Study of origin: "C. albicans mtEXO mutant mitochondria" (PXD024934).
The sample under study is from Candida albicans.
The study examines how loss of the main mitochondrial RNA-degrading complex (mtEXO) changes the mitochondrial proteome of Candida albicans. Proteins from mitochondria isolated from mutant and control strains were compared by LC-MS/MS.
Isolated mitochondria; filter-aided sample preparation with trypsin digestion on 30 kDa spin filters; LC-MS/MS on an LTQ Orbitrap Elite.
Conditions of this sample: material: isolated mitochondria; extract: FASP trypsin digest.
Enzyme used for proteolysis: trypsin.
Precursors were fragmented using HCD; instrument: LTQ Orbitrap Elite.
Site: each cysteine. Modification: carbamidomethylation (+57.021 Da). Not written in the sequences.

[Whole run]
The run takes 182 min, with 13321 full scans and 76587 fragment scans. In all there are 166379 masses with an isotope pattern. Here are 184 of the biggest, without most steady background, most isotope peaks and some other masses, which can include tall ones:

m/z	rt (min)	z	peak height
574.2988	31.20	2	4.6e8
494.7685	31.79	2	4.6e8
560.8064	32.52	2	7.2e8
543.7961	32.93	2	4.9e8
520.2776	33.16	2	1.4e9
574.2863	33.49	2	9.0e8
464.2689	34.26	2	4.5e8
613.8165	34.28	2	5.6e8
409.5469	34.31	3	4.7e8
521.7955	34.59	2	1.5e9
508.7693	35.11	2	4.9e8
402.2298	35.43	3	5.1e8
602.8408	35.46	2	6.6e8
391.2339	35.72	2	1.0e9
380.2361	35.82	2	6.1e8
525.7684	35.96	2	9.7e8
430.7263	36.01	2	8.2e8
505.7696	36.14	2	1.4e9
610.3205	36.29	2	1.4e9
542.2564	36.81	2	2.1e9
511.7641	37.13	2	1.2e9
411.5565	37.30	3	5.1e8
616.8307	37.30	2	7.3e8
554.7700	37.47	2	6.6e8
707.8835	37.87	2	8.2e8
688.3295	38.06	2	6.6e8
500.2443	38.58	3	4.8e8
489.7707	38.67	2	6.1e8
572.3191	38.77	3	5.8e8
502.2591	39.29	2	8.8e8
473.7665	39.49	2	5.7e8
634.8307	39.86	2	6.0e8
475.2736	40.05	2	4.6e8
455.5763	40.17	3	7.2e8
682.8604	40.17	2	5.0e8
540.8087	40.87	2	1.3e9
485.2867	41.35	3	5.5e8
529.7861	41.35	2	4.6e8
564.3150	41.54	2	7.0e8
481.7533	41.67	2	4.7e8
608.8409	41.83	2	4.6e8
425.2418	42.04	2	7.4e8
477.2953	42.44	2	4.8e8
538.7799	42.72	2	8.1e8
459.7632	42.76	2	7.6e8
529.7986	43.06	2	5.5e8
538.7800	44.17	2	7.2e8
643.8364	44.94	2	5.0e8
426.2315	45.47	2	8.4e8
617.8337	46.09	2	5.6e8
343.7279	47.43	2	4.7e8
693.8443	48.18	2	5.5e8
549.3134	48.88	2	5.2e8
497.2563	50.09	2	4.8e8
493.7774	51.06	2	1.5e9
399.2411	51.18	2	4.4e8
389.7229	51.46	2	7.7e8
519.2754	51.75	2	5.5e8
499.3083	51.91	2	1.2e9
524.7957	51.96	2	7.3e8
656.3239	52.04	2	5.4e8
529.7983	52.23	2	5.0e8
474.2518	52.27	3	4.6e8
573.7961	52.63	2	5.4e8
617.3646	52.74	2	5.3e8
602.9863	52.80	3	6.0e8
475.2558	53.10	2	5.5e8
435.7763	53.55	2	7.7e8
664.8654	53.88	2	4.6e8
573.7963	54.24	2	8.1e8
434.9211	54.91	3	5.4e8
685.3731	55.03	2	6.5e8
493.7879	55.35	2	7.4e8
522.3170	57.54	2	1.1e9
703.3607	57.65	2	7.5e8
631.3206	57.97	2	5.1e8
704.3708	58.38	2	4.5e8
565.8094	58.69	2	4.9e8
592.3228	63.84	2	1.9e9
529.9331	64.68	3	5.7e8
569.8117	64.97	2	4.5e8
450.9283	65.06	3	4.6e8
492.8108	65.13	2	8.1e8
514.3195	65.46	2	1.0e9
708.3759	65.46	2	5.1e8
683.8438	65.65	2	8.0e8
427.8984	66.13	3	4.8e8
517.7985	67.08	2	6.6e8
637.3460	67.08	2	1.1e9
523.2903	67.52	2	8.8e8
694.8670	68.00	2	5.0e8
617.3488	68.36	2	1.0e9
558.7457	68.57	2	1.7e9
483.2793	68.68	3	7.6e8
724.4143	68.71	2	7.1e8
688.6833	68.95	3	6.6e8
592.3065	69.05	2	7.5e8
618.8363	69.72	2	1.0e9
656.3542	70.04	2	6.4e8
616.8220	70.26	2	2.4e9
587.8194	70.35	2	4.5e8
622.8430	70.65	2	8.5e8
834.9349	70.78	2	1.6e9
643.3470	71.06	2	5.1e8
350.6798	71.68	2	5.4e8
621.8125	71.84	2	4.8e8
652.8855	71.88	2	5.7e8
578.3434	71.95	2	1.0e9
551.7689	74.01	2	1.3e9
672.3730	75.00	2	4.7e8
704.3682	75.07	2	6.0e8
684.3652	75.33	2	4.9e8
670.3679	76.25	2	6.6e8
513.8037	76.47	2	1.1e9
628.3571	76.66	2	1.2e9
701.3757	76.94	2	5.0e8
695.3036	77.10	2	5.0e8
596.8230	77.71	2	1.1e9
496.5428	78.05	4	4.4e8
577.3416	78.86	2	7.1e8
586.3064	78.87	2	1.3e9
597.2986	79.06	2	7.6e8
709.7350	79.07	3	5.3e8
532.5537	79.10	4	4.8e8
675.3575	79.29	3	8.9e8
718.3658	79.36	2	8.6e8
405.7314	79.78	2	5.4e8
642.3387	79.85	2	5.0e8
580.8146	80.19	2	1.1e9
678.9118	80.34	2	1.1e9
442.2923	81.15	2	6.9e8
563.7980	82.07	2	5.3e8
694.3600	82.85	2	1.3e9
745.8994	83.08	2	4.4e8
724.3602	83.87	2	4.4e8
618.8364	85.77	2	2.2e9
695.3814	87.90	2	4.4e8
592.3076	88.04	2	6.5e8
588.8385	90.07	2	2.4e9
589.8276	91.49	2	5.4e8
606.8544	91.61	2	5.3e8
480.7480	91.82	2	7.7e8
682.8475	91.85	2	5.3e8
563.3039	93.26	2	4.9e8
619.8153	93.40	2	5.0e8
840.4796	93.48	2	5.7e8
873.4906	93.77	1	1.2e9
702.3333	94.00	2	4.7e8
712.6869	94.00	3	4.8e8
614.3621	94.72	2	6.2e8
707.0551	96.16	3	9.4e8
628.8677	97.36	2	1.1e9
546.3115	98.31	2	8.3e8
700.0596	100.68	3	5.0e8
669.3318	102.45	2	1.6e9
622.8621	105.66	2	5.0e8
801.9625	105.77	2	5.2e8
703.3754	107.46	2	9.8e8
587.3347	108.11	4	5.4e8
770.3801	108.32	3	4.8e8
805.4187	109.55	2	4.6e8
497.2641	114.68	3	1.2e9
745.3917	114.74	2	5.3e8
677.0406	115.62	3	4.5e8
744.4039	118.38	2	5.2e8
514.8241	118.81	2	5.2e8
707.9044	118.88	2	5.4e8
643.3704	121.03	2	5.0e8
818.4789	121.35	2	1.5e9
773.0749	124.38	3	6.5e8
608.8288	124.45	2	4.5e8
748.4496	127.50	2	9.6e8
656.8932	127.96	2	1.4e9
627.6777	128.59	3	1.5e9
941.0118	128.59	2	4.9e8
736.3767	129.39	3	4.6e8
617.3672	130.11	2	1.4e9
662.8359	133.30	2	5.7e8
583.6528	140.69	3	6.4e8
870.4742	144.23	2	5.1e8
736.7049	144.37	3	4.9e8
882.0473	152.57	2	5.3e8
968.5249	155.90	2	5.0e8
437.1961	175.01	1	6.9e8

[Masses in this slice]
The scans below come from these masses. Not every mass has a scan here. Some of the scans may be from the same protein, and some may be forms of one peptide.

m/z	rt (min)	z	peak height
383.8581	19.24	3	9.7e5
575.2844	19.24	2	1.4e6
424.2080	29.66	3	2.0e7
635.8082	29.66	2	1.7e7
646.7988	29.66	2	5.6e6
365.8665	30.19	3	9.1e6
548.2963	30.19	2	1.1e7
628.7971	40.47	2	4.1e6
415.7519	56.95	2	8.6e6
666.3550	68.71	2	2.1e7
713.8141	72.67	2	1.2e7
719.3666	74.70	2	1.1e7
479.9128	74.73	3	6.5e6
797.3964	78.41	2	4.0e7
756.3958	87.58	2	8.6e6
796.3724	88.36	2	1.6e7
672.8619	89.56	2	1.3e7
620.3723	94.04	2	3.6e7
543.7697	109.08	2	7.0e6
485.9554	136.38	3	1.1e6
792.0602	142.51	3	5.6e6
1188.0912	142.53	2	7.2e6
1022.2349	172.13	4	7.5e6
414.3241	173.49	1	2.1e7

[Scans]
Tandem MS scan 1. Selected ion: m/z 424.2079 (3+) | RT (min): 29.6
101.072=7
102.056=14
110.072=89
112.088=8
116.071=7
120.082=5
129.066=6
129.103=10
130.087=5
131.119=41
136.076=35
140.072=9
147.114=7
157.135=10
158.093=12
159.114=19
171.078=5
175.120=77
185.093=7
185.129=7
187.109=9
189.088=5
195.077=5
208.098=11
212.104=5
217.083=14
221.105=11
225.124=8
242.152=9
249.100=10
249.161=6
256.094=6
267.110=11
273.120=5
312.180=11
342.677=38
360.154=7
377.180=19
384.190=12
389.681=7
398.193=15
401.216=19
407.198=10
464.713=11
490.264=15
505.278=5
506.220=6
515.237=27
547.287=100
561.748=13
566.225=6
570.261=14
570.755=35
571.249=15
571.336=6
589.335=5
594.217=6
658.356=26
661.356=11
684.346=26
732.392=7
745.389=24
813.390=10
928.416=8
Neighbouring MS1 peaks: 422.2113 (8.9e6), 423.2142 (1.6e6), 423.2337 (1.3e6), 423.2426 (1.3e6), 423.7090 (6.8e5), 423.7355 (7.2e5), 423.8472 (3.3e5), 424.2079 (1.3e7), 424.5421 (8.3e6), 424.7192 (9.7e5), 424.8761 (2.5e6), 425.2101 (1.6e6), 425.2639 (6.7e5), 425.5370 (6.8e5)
Match: LQTDEHGLSDR
Match confidence: firm
Protein: ATP-binding cassette family ATPase (KRE30, Q5A2T2)
Identified fragments: {"imm Q": 101.07, "imm E": 102.06, "imm H": 110.07, "imm R-NH3": 112.09, "y1-NH3": 158.09, "y1": 175.12, "int. TD-CO": 189.09, "int. TD": 217.08, "b2-NH3": 225.12, "b2": 242.15, "int. EH-H2O": 249.10, "int. EH": 267.11, "y2-NH3": 273.12, "y6²⁺": 342.68, "y3-NH3": 360.15, "y3": 377.18, "y7-H2O²⁺": 398.19, "y7²⁺": 407.20, "y8²⁺": 464.71, "y4": 490.26, "y9²⁺": 515.24, "y5": 547.29, "y10-H2O²⁺": 570.26, "y10-NH3²⁺": 570.76, "y6": 684.35, "y7": 813.39, "y8": 928.42}

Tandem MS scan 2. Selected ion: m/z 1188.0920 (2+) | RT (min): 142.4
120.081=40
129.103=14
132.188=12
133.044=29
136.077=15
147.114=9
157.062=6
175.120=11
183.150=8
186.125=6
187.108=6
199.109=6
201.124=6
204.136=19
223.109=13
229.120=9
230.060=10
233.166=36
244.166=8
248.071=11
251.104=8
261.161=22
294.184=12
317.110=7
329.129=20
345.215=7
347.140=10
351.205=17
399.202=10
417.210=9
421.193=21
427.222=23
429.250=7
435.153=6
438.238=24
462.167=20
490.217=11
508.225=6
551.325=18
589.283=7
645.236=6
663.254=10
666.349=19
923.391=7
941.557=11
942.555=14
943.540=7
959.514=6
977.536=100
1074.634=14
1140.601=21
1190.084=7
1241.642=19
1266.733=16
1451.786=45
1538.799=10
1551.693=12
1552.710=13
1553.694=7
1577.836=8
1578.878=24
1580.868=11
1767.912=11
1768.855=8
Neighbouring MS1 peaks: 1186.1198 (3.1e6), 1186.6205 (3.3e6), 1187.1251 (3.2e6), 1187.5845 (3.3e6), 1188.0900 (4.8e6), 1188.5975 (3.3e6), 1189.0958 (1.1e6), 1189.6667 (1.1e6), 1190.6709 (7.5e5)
Match: FICSVDNSPITYPTLDLSFGK with an M+1 precursor
Match confidence: firm
Protein: Alpha/beta hydrolase family protein (FOB64_005684, A0A8H6BUL6)
Identified fragments: {"imm F": 120.08, "y1-H2O": 129.10, "imm C(cam)": 133.04, "imm Y": 136.08, "y1": 147.11, "y2-H2O": 186.13, "y2-NH3": 187.11, "int. PT": 199.11, "int. LS": 201.12, "y2": 204.14, "int. LD": 229.12, "int. CS-H2O": 230.06, "a2": 233.17, "int. CS": 248.07, "b2": 261.16, "int. DNS": 317.11, "int. CSV-H2O": 329.13, "int. CSV": 347.14, "y3": 351.21, "b3": 421.19, "int. PTLD": 427.22, "y4": 438.24, "int. CSVD": 462.17, "b4-H2O": 490.22, "b4": 508.23, "y5": 551.33, "b5-H2O": 589.28, "y6": 666.35, "b8": 923.39, "y9": 977.54, "y10": 1140.60, "y11": 1241.64, "y13": 1451.79}

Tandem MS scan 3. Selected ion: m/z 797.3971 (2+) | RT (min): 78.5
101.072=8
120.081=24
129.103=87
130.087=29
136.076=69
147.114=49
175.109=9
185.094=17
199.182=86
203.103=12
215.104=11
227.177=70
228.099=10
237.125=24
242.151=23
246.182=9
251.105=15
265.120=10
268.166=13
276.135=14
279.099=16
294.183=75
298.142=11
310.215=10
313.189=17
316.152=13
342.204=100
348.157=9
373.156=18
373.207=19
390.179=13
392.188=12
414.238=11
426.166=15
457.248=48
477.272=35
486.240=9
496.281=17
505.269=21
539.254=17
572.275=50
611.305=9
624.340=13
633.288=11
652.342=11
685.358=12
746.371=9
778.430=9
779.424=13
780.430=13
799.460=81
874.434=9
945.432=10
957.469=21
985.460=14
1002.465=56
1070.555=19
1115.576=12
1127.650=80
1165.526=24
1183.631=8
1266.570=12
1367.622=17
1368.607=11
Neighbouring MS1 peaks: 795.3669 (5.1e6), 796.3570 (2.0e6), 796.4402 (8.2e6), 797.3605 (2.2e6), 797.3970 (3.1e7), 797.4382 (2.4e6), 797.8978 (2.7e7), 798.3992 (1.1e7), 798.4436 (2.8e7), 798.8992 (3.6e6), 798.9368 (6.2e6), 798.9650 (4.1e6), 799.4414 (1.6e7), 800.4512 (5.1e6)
Match: LLTTYGGNYDSYVK
Match confidence: firm
Protein: ATP-binding cassette family ATPase (KRE30, Q5A2T2)
Identified fragments: {"y1-H2O": 129.10, "y1-NH3": 130.09, "imm Y": 136.08, "y1": 147.11, "a2": 199.18, "b2": 227.18, "y2": 246.18, "b3-H2O": 310.22, "y4": 496.28, "y5": 611.31, "y8": 945.43, "y9": 1002.47, "y10": 1165.53, "y11": 1266.57, "y12": 1367.62}

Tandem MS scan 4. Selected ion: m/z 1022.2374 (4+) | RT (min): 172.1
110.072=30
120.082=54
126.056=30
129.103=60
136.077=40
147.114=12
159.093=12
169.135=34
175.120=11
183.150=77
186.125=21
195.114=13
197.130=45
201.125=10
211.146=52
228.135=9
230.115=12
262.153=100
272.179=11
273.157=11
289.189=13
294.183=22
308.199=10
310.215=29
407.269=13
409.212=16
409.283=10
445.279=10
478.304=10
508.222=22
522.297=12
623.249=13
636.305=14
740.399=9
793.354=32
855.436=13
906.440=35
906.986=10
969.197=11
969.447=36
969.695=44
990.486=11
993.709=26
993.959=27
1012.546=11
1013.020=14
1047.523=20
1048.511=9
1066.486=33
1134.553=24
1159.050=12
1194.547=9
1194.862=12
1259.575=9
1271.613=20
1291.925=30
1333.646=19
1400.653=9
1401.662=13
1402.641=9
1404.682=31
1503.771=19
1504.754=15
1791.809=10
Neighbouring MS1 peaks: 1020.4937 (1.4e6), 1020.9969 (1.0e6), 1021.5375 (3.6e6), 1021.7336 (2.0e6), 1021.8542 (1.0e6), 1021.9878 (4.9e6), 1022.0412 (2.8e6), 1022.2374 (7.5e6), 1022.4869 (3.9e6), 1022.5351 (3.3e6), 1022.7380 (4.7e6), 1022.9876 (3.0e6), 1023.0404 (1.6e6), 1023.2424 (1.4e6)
Match: LPPPVLAFDDMSFSYSGKPEDNLYEHLDIGIDMDSR with an M+2 precursor
Match confidence: good
Protein: ATP-binding cassette family ATPase (KRE30, Q5A2T2)
Identified fragments: {"imm H": 110.07, "imm F": 120.08, "imm Y": 136.08, "int. PV-CO": 169.14, "y1": 175.12, "a2": 183.15, "int. GK": 186.13, "int. PP": 195.11, "int. PV": 197.13, "b2": 211.15, "int. NL": 228.14, "y2": 262.15, "int. SGK": 273.16, "int. PPV": 294.18, "b3": 308.20, "int. PVL": 310.22, "int. PPVL": 407.27, "int. PPVLA": 478.30, "y4": 508.22, "y5": 623.25, "y11²⁺": 636.31, "y7": 793.35, "y8": 906.44, "y34⁴⁺": 969.20, "y34⁴⁺ 13C": 969.45, "y34⁴⁺ 13C2": 969.70, "y18²⁺": 1066.49, "y10": 1134.55, "y20²⁺": 1159.05, "y33³⁺": 1259.58, "y11": 1271.61, "y34³⁺": 1291.93, "b24-H2O²⁺": 1333.65, "y12": 1400.65, "y12 13C": 1401.66}

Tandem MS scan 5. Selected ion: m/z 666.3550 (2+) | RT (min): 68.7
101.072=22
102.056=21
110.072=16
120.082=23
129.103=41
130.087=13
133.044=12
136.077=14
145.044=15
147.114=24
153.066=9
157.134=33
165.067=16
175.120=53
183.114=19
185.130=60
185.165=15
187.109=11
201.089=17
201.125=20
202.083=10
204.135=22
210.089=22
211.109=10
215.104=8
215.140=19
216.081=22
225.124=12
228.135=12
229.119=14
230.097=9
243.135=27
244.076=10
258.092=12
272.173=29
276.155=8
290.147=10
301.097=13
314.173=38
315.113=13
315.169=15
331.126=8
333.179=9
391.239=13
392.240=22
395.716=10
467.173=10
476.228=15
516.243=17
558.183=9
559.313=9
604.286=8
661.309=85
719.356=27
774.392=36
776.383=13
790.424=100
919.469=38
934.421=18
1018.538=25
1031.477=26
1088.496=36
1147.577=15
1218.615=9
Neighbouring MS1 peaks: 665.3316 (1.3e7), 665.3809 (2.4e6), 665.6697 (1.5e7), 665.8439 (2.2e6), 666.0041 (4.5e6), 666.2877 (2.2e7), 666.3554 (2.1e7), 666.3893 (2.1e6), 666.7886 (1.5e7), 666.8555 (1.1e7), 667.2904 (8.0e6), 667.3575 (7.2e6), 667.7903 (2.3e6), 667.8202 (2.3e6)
Match: LAEVEPNQYIR
Match confidence: firm
Protein: Alpha/beta hydrolase family protein (FOB64_005684, A0A8H6BUL6)
Identified fragments: {"imm Q": 101.07, "imm E": 102.06, "imm Y": 136.08, "a2": 157.13, "y1": 175.12, "b2": 185.13, "b3": 314.17, "y6²⁺": 395.72, "y6": 790.42, "y7": 919.47, "y8": 1018.54, "y9": 1147.58, "y10": 1218.62}

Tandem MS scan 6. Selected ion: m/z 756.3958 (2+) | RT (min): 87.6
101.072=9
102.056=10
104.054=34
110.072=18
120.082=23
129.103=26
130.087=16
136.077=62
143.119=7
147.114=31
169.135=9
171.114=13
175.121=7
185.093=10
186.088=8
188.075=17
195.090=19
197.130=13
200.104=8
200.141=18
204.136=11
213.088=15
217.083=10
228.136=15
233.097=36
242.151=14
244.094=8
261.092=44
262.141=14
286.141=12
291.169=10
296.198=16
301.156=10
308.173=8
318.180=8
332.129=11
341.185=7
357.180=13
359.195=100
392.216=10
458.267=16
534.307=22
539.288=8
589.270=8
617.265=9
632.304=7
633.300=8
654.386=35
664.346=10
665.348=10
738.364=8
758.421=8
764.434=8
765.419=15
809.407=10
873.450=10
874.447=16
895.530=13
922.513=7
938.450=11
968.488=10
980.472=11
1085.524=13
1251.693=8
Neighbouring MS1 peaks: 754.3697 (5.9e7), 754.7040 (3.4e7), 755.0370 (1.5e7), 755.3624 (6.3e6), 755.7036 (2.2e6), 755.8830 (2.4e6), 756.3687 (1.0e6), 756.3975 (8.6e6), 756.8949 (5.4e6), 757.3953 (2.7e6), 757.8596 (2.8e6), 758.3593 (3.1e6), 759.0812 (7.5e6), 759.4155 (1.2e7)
Match: MEADGLIQPVVPDK
Match confidence: firm
Protein: ATP-binding cassette family ATPase (KRE30, Q5A2T2)
Identified fragments: {"imm Q": 101.07, "imm E": 102.06, "imm M": 104.05, "y1-H2O": 129.10, "y1-NH3": 130.09, "y1": 147.11, "a2": 233.10, "int. ADG": 244.09, "b2": 261.09, "y2": 262.14, "int. DGL": 286.14, "int. PVV": 296.20, "b3": 332.13, "y3-H2O": 341.19, "int. ADGL": 357.18, "y3": 359.20, "y4": 458.27, "a6": 589.27, "b6": 617.27, "y6": 654.39, "y7-H2O": 764.43, "y7-NH3": 765.42, "y8": 895.53, "y12": 1251.69}

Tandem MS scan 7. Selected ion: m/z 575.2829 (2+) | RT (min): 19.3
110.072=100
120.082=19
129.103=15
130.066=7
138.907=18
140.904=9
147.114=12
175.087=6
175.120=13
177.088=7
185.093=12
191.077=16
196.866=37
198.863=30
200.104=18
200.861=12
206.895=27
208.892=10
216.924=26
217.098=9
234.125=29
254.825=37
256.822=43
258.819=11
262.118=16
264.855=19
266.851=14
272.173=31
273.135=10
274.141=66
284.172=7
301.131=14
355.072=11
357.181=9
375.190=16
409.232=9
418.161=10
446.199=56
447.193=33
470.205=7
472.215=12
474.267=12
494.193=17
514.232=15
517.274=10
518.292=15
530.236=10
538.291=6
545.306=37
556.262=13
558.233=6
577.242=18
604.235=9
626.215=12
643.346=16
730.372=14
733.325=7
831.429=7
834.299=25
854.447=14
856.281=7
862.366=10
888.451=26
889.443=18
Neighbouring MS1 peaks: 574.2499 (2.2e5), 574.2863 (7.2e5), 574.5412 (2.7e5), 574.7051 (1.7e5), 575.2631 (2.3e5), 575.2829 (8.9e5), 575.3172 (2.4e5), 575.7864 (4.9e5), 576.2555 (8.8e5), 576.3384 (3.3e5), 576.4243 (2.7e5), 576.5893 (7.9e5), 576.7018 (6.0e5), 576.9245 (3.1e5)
Match: NFGTSPHHPR
Match confidence: firm
Protein: Alpha/beta hydrolase family protein (FOB64_005684, A0A8H6BUL6)
Identified fragments: {"imm H": 110.07, "imm F": 120.08, "y1": 175.12, "a2": 234.13, "b2": 262.12, "y2": 272.17, "b3-H2O": 301.13, "y6-NH3²⁺": 357.18, "y3": 409.23, "y5": 643.35, "y6": 730.37, "y7": 831.43, "y8": 888.45}

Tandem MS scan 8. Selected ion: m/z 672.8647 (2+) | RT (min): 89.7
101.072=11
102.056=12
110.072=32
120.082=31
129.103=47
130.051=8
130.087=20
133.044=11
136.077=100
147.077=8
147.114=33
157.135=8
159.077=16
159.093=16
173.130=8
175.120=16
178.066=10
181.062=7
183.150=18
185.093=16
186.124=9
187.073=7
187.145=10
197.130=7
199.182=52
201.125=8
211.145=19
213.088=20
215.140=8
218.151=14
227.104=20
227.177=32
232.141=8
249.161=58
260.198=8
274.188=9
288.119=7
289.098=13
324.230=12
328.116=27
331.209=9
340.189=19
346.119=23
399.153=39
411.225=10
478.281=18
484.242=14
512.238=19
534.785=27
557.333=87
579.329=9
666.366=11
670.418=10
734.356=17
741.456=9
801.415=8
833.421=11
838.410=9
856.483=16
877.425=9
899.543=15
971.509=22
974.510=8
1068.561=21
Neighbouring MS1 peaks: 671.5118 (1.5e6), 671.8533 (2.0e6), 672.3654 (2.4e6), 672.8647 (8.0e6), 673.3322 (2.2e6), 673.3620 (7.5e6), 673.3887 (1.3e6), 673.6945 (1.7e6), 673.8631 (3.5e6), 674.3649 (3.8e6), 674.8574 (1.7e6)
Match: YIPDDAIPEIAK
Match confidence: good
Protein: Alpha/beta hydrolase family protein (FOB64_005684, A0A8H6BUL6)
Identified fragments: {"imm E": 102.06, "y1-H2O": 129.10, "y1-NH3": 130.09, "imm Y": 136.08, "y1": 147.11, "y2-NH3": 201.13, "y2": 218.15, "a2": 249.16, "int. PDD": 328.12, "int. IPE": 340.19, "int. PDDA": 399.15, "int. AIPE": 411.23, "int. PDDAI": 512.24, "y10²⁺": 534.79, "y5": 557.33, "y6": 670.42, "y7": 741.46, "y8": 856.48, "y9": 971.51, "y10": 1068.56}

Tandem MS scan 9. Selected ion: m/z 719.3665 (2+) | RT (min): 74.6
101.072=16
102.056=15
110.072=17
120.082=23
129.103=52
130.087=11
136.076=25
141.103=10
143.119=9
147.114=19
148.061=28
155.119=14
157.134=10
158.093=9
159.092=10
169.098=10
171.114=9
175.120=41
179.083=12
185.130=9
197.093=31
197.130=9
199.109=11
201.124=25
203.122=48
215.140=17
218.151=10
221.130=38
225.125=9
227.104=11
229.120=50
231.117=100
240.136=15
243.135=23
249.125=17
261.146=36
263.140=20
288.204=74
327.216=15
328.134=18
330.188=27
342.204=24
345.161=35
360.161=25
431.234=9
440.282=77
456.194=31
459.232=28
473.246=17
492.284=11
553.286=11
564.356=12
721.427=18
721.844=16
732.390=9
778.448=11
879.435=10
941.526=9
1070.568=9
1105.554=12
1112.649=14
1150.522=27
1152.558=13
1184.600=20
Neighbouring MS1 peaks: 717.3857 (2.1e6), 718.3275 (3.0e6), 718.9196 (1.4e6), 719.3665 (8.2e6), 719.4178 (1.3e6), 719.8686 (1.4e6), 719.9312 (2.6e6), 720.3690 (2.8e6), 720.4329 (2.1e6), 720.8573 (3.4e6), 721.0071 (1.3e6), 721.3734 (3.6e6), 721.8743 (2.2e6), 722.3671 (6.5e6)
Match: LDRDVYCLDLR
Match confidence: good
Protein: Alpha/beta hydrolase family protein (FOB64_005684, A0A8H6BUL6)
Identified fragments: {"imm Y": 136.08, "y1-NH3": 158.09, "y1": 175.12, "a2": 201.12, "b2": 229.12, "y2": 288.20, "b9": 1150.52}

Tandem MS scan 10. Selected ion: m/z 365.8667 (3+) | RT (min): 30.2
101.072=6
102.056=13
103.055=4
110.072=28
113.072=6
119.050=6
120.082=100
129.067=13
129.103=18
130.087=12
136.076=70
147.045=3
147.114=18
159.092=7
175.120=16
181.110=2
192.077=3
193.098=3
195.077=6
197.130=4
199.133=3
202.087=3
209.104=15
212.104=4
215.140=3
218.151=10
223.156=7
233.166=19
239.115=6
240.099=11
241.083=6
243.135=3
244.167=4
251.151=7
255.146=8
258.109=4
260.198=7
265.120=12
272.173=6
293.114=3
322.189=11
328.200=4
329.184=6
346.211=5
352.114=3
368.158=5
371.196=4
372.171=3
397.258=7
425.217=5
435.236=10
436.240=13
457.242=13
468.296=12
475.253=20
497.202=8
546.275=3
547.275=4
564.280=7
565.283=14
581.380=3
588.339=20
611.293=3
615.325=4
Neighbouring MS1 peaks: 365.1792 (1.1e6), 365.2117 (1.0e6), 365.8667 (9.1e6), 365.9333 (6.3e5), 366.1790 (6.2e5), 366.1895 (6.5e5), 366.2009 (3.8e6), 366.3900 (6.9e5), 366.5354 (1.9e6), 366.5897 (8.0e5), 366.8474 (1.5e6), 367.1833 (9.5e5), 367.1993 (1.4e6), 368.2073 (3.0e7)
Match: QQEEIAHIK
Match confidence: firm
Protein: ATP-binding cassette family ATPase (KRE30, Q5A2T2)
Identified fragments: {"a1": 101.07, "imm E": 102.06, "imm H": 110.07, "y1-H2O": 129.10, "y1-NH3": 130.09, "y1": 147.11, "y3²⁺": 199.13, "b2-H2O": 239.12, "b2-NH3": 240.10, "y2": 260.20, "int. IAH": 322.19, "b3-H2O": 368.16, "y3": 397.26, "y4": 468.30, "b4-H2O": 497.20, "y5": 581.38}

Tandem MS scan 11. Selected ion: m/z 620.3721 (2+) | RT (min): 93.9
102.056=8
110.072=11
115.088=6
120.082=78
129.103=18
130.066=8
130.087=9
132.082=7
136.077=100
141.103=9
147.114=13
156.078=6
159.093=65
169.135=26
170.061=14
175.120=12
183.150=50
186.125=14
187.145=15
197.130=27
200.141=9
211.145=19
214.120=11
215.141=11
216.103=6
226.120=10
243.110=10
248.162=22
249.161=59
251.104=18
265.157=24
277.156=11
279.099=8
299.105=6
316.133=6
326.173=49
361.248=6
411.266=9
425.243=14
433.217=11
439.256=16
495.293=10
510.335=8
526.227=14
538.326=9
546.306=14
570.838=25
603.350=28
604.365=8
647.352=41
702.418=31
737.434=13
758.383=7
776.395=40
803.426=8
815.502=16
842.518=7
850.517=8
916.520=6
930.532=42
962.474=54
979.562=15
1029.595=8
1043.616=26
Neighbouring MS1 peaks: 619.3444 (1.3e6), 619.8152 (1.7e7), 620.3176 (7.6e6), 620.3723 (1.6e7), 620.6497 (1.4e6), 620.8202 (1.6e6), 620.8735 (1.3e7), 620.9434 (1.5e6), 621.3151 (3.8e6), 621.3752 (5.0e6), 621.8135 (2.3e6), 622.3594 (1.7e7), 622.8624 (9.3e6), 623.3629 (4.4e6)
Match: VPLDIVGNAITK
Match confidence: firm
Protein: Alpha/beta hydrolase family protein (FOB64_005684, A0A8H6BUL6)
Identified fragments: {"y1-H2O": 129.10, "y1-NH3": 130.09, "y1": 147.11, "a2": 169.14, "b2": 197.13, "int. GNA": 243.11, "y2": 248.16, "int. PLD": 326.17, "y3": 361.25, "b4": 425.24, "int. PLDI": 439.26, "a5": 510.34, "b5": 538.33, "y11²⁺": 570.84, "y6": 603.35, "y7": 702.42, "y8": 815.50, "y9": 930.53, "y10": 1043.62}
Likely co-fragmented peptide: YLWETLNSGR (2+, m/z 619.82): y1 175.12, b2 277.16, y4 433.22, y5 546.31, y6 647.35, y7 776.40, y8 962.47

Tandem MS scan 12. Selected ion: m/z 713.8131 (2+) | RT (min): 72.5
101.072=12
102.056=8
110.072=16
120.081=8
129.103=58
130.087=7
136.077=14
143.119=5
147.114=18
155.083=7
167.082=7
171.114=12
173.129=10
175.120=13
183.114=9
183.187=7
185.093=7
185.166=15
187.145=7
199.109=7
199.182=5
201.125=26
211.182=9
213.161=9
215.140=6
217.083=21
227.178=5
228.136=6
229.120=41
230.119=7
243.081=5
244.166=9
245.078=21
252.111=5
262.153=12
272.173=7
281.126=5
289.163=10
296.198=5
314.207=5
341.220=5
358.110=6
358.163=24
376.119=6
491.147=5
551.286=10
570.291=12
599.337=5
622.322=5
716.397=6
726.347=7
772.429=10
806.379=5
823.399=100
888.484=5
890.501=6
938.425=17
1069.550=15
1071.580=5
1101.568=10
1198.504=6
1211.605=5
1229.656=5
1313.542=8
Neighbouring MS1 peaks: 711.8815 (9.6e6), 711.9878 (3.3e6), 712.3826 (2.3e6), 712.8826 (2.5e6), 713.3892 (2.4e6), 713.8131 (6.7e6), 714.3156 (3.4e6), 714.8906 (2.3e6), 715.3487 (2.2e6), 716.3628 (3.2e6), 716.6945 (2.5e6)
Match: IDEMDPSTFESR
Match confidence: firm
Protein: ATP-binding cassette family ATPase (KRE30, Q5A2T2)
Identified fragments: {"imm E": 102.06, "imm F": 120.08, "y1": 175.12, "a2": 201.13, "b2": 229.12, "y2": 262.15, "int. DEM-H2O": 358.11, "b3": 358.16, "int. DEM": 376.12, "int. DEMD": 491.15, "y6": 726.35, "y7-NH3": 806.38, "y7": 823.40, "y8": 938.43, "y10": 1198.50, "y11": 1313.54}

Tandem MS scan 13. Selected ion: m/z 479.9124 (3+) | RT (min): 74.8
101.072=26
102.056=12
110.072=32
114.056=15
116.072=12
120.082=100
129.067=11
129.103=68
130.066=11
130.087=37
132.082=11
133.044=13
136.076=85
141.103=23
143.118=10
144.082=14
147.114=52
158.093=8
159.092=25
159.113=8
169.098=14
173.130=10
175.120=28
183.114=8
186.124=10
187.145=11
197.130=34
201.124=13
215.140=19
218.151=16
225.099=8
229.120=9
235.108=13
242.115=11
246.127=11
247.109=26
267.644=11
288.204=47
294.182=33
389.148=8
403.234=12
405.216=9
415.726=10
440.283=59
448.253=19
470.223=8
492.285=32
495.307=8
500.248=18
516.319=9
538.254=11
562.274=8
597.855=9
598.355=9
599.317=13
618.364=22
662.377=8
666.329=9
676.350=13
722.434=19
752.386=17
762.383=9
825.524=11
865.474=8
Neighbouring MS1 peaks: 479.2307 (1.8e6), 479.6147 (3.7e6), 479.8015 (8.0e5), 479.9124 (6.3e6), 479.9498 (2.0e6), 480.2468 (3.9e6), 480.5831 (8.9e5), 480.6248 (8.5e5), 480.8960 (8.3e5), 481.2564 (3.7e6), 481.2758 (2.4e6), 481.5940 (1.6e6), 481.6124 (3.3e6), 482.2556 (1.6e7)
The same neutral mass as scan 9, in a different charge state and at about the same time. Shared peaks include that scan's b2, y1 and y2.
Match: LDRDVYCLDLR
Match confidence: firm
Protein: Alpha/beta hydrolase family protein (FOB64_005684, A0A8H6BUL6)
Identified fragments: {"imm C(cam)": 133.04, "imm Y": 136.08, "y1-NH3": 158.09, "y1": 175.12, "a2": 201.12, "b2": 229.12, "b4-NH3²⁺": 242.12, "y2": 288.20, "int. CLD": 389.15, "y3": 403.23, "b4": 500.25, "y4": 516.32, "b5": 599.32, "y5": 676.35, "b6": 762.38}

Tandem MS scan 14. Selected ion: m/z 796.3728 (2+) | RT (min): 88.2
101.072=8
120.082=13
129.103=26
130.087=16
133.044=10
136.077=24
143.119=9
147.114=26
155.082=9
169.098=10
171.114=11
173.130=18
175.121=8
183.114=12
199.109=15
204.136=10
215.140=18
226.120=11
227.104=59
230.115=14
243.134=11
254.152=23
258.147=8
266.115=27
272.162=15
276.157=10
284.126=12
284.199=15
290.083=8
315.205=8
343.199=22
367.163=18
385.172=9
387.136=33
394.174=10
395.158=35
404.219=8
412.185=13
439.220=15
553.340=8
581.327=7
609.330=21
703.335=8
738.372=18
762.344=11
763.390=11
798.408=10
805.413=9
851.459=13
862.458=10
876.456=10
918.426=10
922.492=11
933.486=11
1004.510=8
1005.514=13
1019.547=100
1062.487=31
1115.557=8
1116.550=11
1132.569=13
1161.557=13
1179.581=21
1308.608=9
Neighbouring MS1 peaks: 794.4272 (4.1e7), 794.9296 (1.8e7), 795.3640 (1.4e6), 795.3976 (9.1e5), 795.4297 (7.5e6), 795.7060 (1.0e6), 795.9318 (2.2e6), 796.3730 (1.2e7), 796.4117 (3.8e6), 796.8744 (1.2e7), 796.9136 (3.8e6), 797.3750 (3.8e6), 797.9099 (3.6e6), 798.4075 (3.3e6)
Match: EGPECPALEGLYEK
Match confidence: firm
Protein: ATP-binding cassette family ATPase (KRE30, Q5A2T2)
Identified fragments: {"y1-H2O": 129.10, "y1-NH3": 130.09, "imm C(cam)": 133.04, "imm Y": 136.08, "y1": 147.11, "y2-H2O": 258.15, "b3-H2O": 266.12, "y2": 276.16, "b3": 284.13, "int. PEC": 387.14, "b4-H2O": 395.16, "y3": 439.22, "y5": 609.33, "y12²⁺": 703.34, "y6": 738.37, "y7": 851.46, "y8": 922.49, "y9": 1019.55, "y10-H2O": 1161.56, "y10": 1179.58, "y11": 1308.61}

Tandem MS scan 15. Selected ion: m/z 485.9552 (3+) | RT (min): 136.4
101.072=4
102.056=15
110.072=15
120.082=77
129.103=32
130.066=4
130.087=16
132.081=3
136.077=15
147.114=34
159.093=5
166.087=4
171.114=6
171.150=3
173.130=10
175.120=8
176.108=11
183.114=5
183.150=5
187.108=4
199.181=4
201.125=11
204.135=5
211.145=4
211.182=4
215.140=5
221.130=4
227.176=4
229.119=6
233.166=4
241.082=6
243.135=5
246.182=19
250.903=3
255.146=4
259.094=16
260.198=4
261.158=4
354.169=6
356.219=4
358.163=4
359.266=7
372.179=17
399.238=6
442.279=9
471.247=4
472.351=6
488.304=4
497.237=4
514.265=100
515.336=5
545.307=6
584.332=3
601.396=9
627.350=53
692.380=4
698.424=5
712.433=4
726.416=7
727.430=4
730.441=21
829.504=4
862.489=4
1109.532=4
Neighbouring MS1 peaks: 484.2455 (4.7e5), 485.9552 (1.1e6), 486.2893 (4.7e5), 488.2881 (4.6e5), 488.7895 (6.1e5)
Match: RLEDLVEELIVK
Match confidence: firm
Protein: ATP-binding cassette family ATPase (KRE30, Q5A2T2)
Identified fragments: {"imm E": 102.06, "y1-H2O": 129.10, "y1-NH3": 130.09, "y1": 147.11, "int. LI-CO": 199.18, "int. DL-CO": 201.13, "int. LE-CO": 215.14, "int. LI": 227.18, "int. DL": 229.12, "int. EE-H2O": 241.08, "int. LE": 243.14, "y2": 246.18, "int. EE": 259.09, "int. EEL-H2O": 354.17, "int. ELI": 356.22, "int. LED": 358.16, "y3": 359.27, "int. EEL": 372.18, "b3": 399.24, "int. LEDL": 471.25, "y4": 472.35, "b4-NH3": 497.24, "b4": 514.27, "y5": 601.40, "b5": 627.35, "a6": 698.42, "y6-H2O": 712.43, "b6": 726.42, "y6": 730.44, "y7": 829.50}

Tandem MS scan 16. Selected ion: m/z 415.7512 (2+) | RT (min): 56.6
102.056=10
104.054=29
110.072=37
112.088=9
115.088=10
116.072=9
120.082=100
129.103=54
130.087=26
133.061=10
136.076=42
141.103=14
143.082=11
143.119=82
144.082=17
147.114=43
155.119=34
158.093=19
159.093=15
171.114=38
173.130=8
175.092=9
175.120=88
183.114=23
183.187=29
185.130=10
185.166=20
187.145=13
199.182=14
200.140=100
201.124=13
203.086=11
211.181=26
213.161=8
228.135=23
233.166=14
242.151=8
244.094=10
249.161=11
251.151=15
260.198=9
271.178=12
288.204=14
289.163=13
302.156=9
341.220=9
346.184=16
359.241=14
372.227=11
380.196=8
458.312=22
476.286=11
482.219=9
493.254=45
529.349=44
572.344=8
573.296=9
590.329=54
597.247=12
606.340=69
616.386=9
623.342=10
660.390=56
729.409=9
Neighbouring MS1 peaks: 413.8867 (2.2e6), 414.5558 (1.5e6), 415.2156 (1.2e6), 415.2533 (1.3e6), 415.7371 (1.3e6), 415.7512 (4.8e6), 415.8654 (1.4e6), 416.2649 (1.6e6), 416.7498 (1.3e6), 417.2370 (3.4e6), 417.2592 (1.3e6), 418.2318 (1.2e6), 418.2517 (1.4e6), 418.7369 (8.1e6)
Match: AVMAVALR
Match confidence: firm
Protein: Alpha/beta hydrolase family protein (FOB64_005684, A0A8H6BUL6)
Identified fragments: {"imm M": 104.05, "imm R-NH3": 112.09, "a2": 143.12, "y1-NH3": 158.09, "b2": 171.11, "y1": 175.12, "int. AVA": 242.15, "y2-NH3": 271.18, "y2": 288.20, "b3": 302.16, "y3": 359.24, "y4": 458.31, "y5": 529.35, "y6": 660.39}

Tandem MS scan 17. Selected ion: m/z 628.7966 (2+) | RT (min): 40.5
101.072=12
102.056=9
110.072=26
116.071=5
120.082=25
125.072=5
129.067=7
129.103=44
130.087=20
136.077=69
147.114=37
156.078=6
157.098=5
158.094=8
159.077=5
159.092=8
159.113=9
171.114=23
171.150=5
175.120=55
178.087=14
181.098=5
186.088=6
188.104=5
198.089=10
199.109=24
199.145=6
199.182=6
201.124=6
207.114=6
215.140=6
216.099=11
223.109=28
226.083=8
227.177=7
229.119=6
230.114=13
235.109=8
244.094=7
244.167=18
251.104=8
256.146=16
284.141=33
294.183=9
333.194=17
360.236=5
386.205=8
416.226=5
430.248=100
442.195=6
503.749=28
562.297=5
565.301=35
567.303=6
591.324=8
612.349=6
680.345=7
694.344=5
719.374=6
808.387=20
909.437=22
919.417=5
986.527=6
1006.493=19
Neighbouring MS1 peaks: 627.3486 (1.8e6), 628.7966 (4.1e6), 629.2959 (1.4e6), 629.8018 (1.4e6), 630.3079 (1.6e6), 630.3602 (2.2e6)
Match: YSPTNEPSSFK
Match confidence: firm
Protein: Alpha/beta hydrolase family protein (FOB64_005684, A0A8H6BUL6)
Identified fragments: {"imm E": 102.06, "imm F": 120.08, "y1-H2O": 129.10, "y1-NH3": 130.09, "imm Y": 136.08, "y1": 147.11, "a2": 223.11, "b2": 251.10, "y2": 294.18, "int. PTNE": 442.20, "y9²⁺": 503.75, "y5": 565.30, "y6": 694.34, "y7": 808.39, "y8": 909.44, "y9": 1006.49}

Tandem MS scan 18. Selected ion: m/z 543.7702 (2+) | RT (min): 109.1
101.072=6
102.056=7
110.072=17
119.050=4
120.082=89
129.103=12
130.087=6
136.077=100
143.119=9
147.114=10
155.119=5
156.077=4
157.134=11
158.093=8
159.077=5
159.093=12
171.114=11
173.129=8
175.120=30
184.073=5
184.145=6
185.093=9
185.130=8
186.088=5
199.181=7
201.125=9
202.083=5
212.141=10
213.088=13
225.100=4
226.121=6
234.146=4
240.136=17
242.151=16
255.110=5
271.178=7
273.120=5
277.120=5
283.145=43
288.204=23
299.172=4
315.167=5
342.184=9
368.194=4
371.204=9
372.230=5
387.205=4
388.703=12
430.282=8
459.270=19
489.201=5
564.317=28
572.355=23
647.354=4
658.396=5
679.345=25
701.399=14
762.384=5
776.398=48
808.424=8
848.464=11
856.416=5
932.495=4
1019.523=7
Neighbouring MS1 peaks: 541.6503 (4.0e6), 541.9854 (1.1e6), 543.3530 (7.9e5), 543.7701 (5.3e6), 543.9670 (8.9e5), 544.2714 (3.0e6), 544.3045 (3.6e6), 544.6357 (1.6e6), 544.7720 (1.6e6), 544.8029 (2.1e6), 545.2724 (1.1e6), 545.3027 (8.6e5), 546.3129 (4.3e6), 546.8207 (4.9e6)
Match: YFPDFELR
Match confidence: firm
Protein: Alpha/beta hydrolase family protein (FOB64_005684, A0A8H6BUL6)
Identified fragments: {"imm E": 102.06, "imm F": 120.08, "imm Y": 136.08, "y1-NH3": 158.09, "y1": 175.12, "int. PD-CO": 185.09, "int. PD": 213.09, "y2-NH3": 271.18, "int. FE": 277.12, "a2": 283.15, "y2": 288.20, "y6²⁺": 388.70, "int. PDFE": 489.20, "y4": 564.32, "y5": 679.35, "y6": 776.40}

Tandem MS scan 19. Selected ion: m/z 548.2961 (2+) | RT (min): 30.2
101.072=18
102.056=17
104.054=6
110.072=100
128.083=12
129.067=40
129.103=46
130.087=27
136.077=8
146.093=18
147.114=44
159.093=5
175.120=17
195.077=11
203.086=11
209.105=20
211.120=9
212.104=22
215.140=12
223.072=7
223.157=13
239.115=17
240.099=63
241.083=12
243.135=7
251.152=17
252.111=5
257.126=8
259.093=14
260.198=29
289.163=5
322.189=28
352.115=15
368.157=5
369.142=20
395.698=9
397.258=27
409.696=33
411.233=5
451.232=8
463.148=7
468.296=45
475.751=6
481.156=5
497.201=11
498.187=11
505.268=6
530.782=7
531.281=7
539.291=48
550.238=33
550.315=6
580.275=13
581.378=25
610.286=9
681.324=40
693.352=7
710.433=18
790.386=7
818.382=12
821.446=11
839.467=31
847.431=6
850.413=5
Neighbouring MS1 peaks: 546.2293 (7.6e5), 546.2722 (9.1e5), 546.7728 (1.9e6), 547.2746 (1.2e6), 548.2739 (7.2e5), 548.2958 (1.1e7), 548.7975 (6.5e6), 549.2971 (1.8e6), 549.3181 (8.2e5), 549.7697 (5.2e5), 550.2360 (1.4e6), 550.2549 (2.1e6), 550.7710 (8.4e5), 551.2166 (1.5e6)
Same neutral mass as scan 10, in a different charge state and at about the same time. The peaks in common include that scan's y1, y2, y3, y4 and y5.
Match: QQEEIAHIK
Match confidence: firm
Protein: ATP-binding cassette family ATPase (KRE30, Q5A2T2)
Identified fragments: {"a1": 101.07, "imm E": 102.06, "imm H": 110.07, "y1-H2O": 129.10, "y1-NH3": 130.09, "y1": 147.11, "int. AH": 209.11, "int. EI-CO": 215.14, "int. HI-CO": 223.16, "b2-H2O": 239.12, "b2-NH3": 240.10, "int. EE-H2O": 241.08, "int. EI": 243.14, "int. HI": 251.15, "b2": 257.13, "int. EE": 259.09, "y2": 260.20, "int. IAH": 322.19, "b3-H2O": 368.16, "b3-NH3": 369.14, "y3": 397.26, "b7-H2O²⁺": 409.70, "y7-H2O²⁺": 411.23, "int. EIAH": 451.23, "y4": 468.30, "y8-NH3²⁺": 475.75, "b4-H2O": 497.20, "b4-NH3": 498.19, "precursor-H2O²⁺": 539.29, "y5": 581.38, "b5-H2O": 610.29, "b6-H2O": 681.32, "b7-H2O": 818.38, "y7": 839.47}

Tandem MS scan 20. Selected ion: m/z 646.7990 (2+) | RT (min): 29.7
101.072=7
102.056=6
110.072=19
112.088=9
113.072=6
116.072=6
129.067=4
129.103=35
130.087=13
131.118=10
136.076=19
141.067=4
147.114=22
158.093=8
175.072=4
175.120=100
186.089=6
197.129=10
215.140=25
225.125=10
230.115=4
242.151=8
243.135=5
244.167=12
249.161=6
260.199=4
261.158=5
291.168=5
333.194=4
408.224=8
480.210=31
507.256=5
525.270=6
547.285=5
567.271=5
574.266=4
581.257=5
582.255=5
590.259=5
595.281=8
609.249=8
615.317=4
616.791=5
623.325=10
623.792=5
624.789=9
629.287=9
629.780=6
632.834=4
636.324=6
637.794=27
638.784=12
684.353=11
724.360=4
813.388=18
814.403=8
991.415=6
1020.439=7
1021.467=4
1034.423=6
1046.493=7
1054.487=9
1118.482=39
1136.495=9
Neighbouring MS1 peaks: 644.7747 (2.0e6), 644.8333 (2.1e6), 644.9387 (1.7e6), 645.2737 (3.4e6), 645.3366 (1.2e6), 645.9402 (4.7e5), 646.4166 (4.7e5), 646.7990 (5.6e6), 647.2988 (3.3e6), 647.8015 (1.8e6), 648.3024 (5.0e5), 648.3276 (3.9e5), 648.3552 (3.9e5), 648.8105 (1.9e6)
Against scan 1, the neutral mass is about 21.98 Da heavier. The peaks in common include that scan's b2, y1, y5, y6 and y7.
Match: LQTDEHGLSDR, carrying a sodium ion in place of a proton (+21.982 Da) at an undetermined site
Match confidence: good
Protein: ATP-binding cassette family ATPase (KRE30, Q5A2T2)
Identified fragments: {"imm Q": 101.07, "imm E": 102.06, "imm H": 110.07, "imm R-NH3": 112.09, "y1-NH3": 158.09, "y1": 175.12, "b2-NH3": 225.13, "int. QT": 230.12, "b2": 242.15, "b4": 480.21, "y5": 547.29, "y10-H2O²⁺": 581.26, "y10²⁺": 590.26, "b5": 609.25, "precursor-H2O²⁺": 637.79, "y6": 684.35, "y7": 813.39, "y9-NH3": 1034.42, "b10": 1118.48}

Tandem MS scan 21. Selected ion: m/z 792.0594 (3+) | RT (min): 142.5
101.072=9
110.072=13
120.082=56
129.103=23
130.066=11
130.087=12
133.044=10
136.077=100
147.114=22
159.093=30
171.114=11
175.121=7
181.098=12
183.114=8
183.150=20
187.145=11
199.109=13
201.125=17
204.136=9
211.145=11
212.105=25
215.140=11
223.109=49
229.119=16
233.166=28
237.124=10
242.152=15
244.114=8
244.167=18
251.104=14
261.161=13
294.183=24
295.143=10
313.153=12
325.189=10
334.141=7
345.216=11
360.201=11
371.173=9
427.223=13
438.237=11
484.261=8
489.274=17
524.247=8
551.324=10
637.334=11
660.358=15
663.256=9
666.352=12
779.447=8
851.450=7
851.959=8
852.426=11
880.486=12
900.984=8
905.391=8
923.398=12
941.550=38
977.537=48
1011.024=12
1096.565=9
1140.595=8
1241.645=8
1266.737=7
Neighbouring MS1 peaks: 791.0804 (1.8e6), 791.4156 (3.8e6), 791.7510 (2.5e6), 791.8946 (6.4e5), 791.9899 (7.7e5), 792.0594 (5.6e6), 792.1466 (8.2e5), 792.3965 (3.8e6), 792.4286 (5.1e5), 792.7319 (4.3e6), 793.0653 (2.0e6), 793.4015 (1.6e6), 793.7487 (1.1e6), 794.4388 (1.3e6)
Match: FICSVDNSPITYPTLDLSFGK
Match confidence: good
Protein: Alpha/beta hydrolase family protein (FOB64_005684, A0A8H6BUL6)
Identified fragments: {"imm F": 120.08, "y1-H2O": 129.10, "y1-NH3": 130.09, "imm C(cam)": 133.04, "imm Y": 136.08, "y1": 147.11, "y2": 204.14, "a2": 233.17, "b2": 261.16, "int. PTLD": 427.22, "y4": 438.24, "y9²⁺": 489.27, "y5": 551.32, "y6": 666.35, "y7": 779.45, "y8": 880.49, "b8-H2O": 905.39, "b8": 923.40, "y9": 977.54, "y10": 1140.60, "y11": 1241.65}

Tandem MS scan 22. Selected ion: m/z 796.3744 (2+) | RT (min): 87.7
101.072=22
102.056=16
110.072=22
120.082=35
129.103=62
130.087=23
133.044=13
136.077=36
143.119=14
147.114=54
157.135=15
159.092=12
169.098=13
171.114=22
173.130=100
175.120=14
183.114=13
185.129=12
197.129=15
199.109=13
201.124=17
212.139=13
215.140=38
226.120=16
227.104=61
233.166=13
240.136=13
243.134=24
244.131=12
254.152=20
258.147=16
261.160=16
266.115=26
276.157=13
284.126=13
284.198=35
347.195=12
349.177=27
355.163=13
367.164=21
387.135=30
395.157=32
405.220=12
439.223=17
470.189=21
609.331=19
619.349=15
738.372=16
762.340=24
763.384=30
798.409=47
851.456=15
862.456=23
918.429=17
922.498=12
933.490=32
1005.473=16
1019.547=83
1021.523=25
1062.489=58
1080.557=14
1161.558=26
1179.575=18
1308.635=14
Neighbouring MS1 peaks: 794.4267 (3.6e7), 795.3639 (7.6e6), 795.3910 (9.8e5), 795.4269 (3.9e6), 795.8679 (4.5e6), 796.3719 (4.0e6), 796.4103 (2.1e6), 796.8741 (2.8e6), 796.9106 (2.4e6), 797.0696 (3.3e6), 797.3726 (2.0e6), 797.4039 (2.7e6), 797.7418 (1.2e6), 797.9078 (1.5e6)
Same precursor as scan 14. Shared peaks include that scan's y3, y5, y6, y7, y8, y9, y10 and y11.
Match: EGPECPALEGLYEK
Match confidence: firm
Protein: ATP-binding cassette family ATPase (KRE30, Q5A2T2)
Identified fragments: {"a1": 102.06, "y1-H2O": 129.10, "y1-NH3": 130.09, "imm C(cam)": 133.04, "imm Y": 136.08, "y1": 147.11, "y2-H2O": 258.15, "b3-H2O": 266.12, "y2": 276.16, "b3": 284.13, "int. PEC": 387.14, "b4-H2O": 395.16, "y3": 439.22, "y5": 609.33, "y6": 738.37, "y7": 851.46, "y8": 922.50, "y9": 1019.55, "y10-H2O": 1161.56, "y10": 1179.58, "y11": 1308.64}

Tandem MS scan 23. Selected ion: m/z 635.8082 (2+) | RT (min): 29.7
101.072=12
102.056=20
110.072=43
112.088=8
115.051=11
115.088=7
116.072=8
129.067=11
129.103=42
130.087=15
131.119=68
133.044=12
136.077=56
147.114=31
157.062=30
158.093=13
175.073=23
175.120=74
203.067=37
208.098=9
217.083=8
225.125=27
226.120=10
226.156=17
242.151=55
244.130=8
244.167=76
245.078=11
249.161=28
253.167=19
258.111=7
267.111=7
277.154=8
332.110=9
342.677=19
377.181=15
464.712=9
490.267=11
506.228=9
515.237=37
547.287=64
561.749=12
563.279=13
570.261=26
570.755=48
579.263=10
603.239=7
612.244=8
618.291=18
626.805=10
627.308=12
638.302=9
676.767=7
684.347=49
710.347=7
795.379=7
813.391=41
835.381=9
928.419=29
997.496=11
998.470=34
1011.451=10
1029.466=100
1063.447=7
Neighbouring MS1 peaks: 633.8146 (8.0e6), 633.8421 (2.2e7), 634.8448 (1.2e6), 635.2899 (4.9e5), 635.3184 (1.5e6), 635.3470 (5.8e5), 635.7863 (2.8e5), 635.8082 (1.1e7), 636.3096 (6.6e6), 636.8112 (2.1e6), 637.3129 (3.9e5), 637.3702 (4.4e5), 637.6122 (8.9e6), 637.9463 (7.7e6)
The same neutral mass as scan 1, at another charge and at about the same time. Shared peaks include scan 1's y4, y5, y6, y6²⁺, y7, y8, y8²⁺ and y9²⁺.
Match: LQTDEHGLSDR
Match confidence: firm
Protein: ATP-binding cassette family ATPase (KRE30, Q5A2T2)
Identified fragments: {"imm Q": 101.07, "imm E": 102.06, "imm H": 110.07, "imm R-NH3": 112.09, "y1-NH3": 158.09, "int. SD-CO": 175.07, "y1": 175.12, "int. SD": 203.07, "int. TD": 217.08, "b2-NH3": 225.13, "b2": 242.15, "int. DE": 245.08, "int. EH": 267.11, "y6²⁺": 342.68, "y3": 377.18, "y8²⁺": 464.71, "y4": 490.27, "y9-H2O²⁺": 506.23, "y9²⁺": 515.24, "y5": 547.29, "y10-H2O²⁺": 570.26, "y10-NH3²⁺": 570.76, "y10²⁺": 579.26, "precursor-H2O²⁺": 626.81, "precursor-H2O²⁺ 13C": 627.31, "y6": 684.35, "y7-H2O": 795.38, "y7": 813.39, "y8": 928.42, "y9-H2O": 1011.45, "y9": 1029.47}

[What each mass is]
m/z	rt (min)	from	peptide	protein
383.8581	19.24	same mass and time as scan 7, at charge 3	NFGTSPHHPR	Alpha/beta hydrolase family protein (A0A8H6BUL6)
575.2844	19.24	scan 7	NFGTSPHHPR	Alpha/beta hydrolase family protein (A0A8H6BUL6)
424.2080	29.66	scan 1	LQTDEHGLSDR	KRE30
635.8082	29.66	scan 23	LQTDEHGLSDR	KRE30
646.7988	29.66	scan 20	LQTDEHGLSDR and a sodium ion in place of a proton (+21.982 Da), position not fixed by the fragments	KRE30
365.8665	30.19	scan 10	QQEEIAHIK	KRE30
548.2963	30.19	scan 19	QQEEIAHIK	KRE30
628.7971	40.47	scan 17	YSPTNEPSSFK	Alpha/beta hydrolase family protein (A0A8H6BUL6)
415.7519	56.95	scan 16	AVMAVALR	Alpha/beta hydrolase family protein (A0A8H6BUL6)
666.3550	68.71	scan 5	LAEVEPNQYIR	Alpha/beta hydrolase family protein (A0A8H6BUL6)
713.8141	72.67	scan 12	IDEMDPSTFESR	KRE30
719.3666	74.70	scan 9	LDRDVYCLDLR	Alpha/beta hydrolase family protein (A0A8H6BUL6)
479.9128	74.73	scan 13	LDRDVYCLDLR	Alpha/beta hydrolase family protein (A0A8H6BUL6)
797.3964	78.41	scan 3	LLTTYGGNYDSYVK	KRE30
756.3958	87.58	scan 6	MEADGLIQPVVPDK	KRE30
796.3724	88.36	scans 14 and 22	EGPECPALEGLYEK	KRE30
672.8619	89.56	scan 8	YIPDDAIPEIAK	Alpha/beta hydrolase family protein (A0A8H6BUL6)
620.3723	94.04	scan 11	VPLDIVGNAITK	Alpha/beta hydrolase family protein (A0A8H6BUL6)
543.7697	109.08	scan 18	YFPDFELR	Alpha/beta hydrolase family protein (A0A8H6BUL6)
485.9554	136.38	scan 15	RLEDLVEELIVK	KRE30
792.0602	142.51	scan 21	FICSVDNSPITYPTLDLSFGK	Alpha/beta hydrolase family protein (A0A8H6BUL6)
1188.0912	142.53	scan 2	FICSVDNSPITYPTLDLSFGK with an M+1 precursor	Alpha/beta hydrolase family protein (A0A8H6BUL6)
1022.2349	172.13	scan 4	LPPPVLAFDDMSFSYSGKPEDNLYEHLDIGIDMDSR with an M+2 precursor	KRE30
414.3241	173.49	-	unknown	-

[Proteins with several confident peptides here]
- Scans 1, 3, 4, 6, 10, 12, 14, 15, 19, 20, 22 and 23: 8 peptides of ATP-binding cassette family ATPase (KRE30, Q5A2T2). These scans cover residues 56-66, 167-204, 299-312, 328-336, 362-375 and 387-422 of its 609 residues.
- Scans 2, 5, 7, 8, 9, 11, 13, 16, 17, 18 and 21: 9 peptides of Alpha/beta hydrolase family protein (FOB64_005684, A0A8H6BUL6). These scans cover residues 53-63, 90-110, 146-153, 160-180, 204-214, 234-245 and 274-293 of its 324 residues.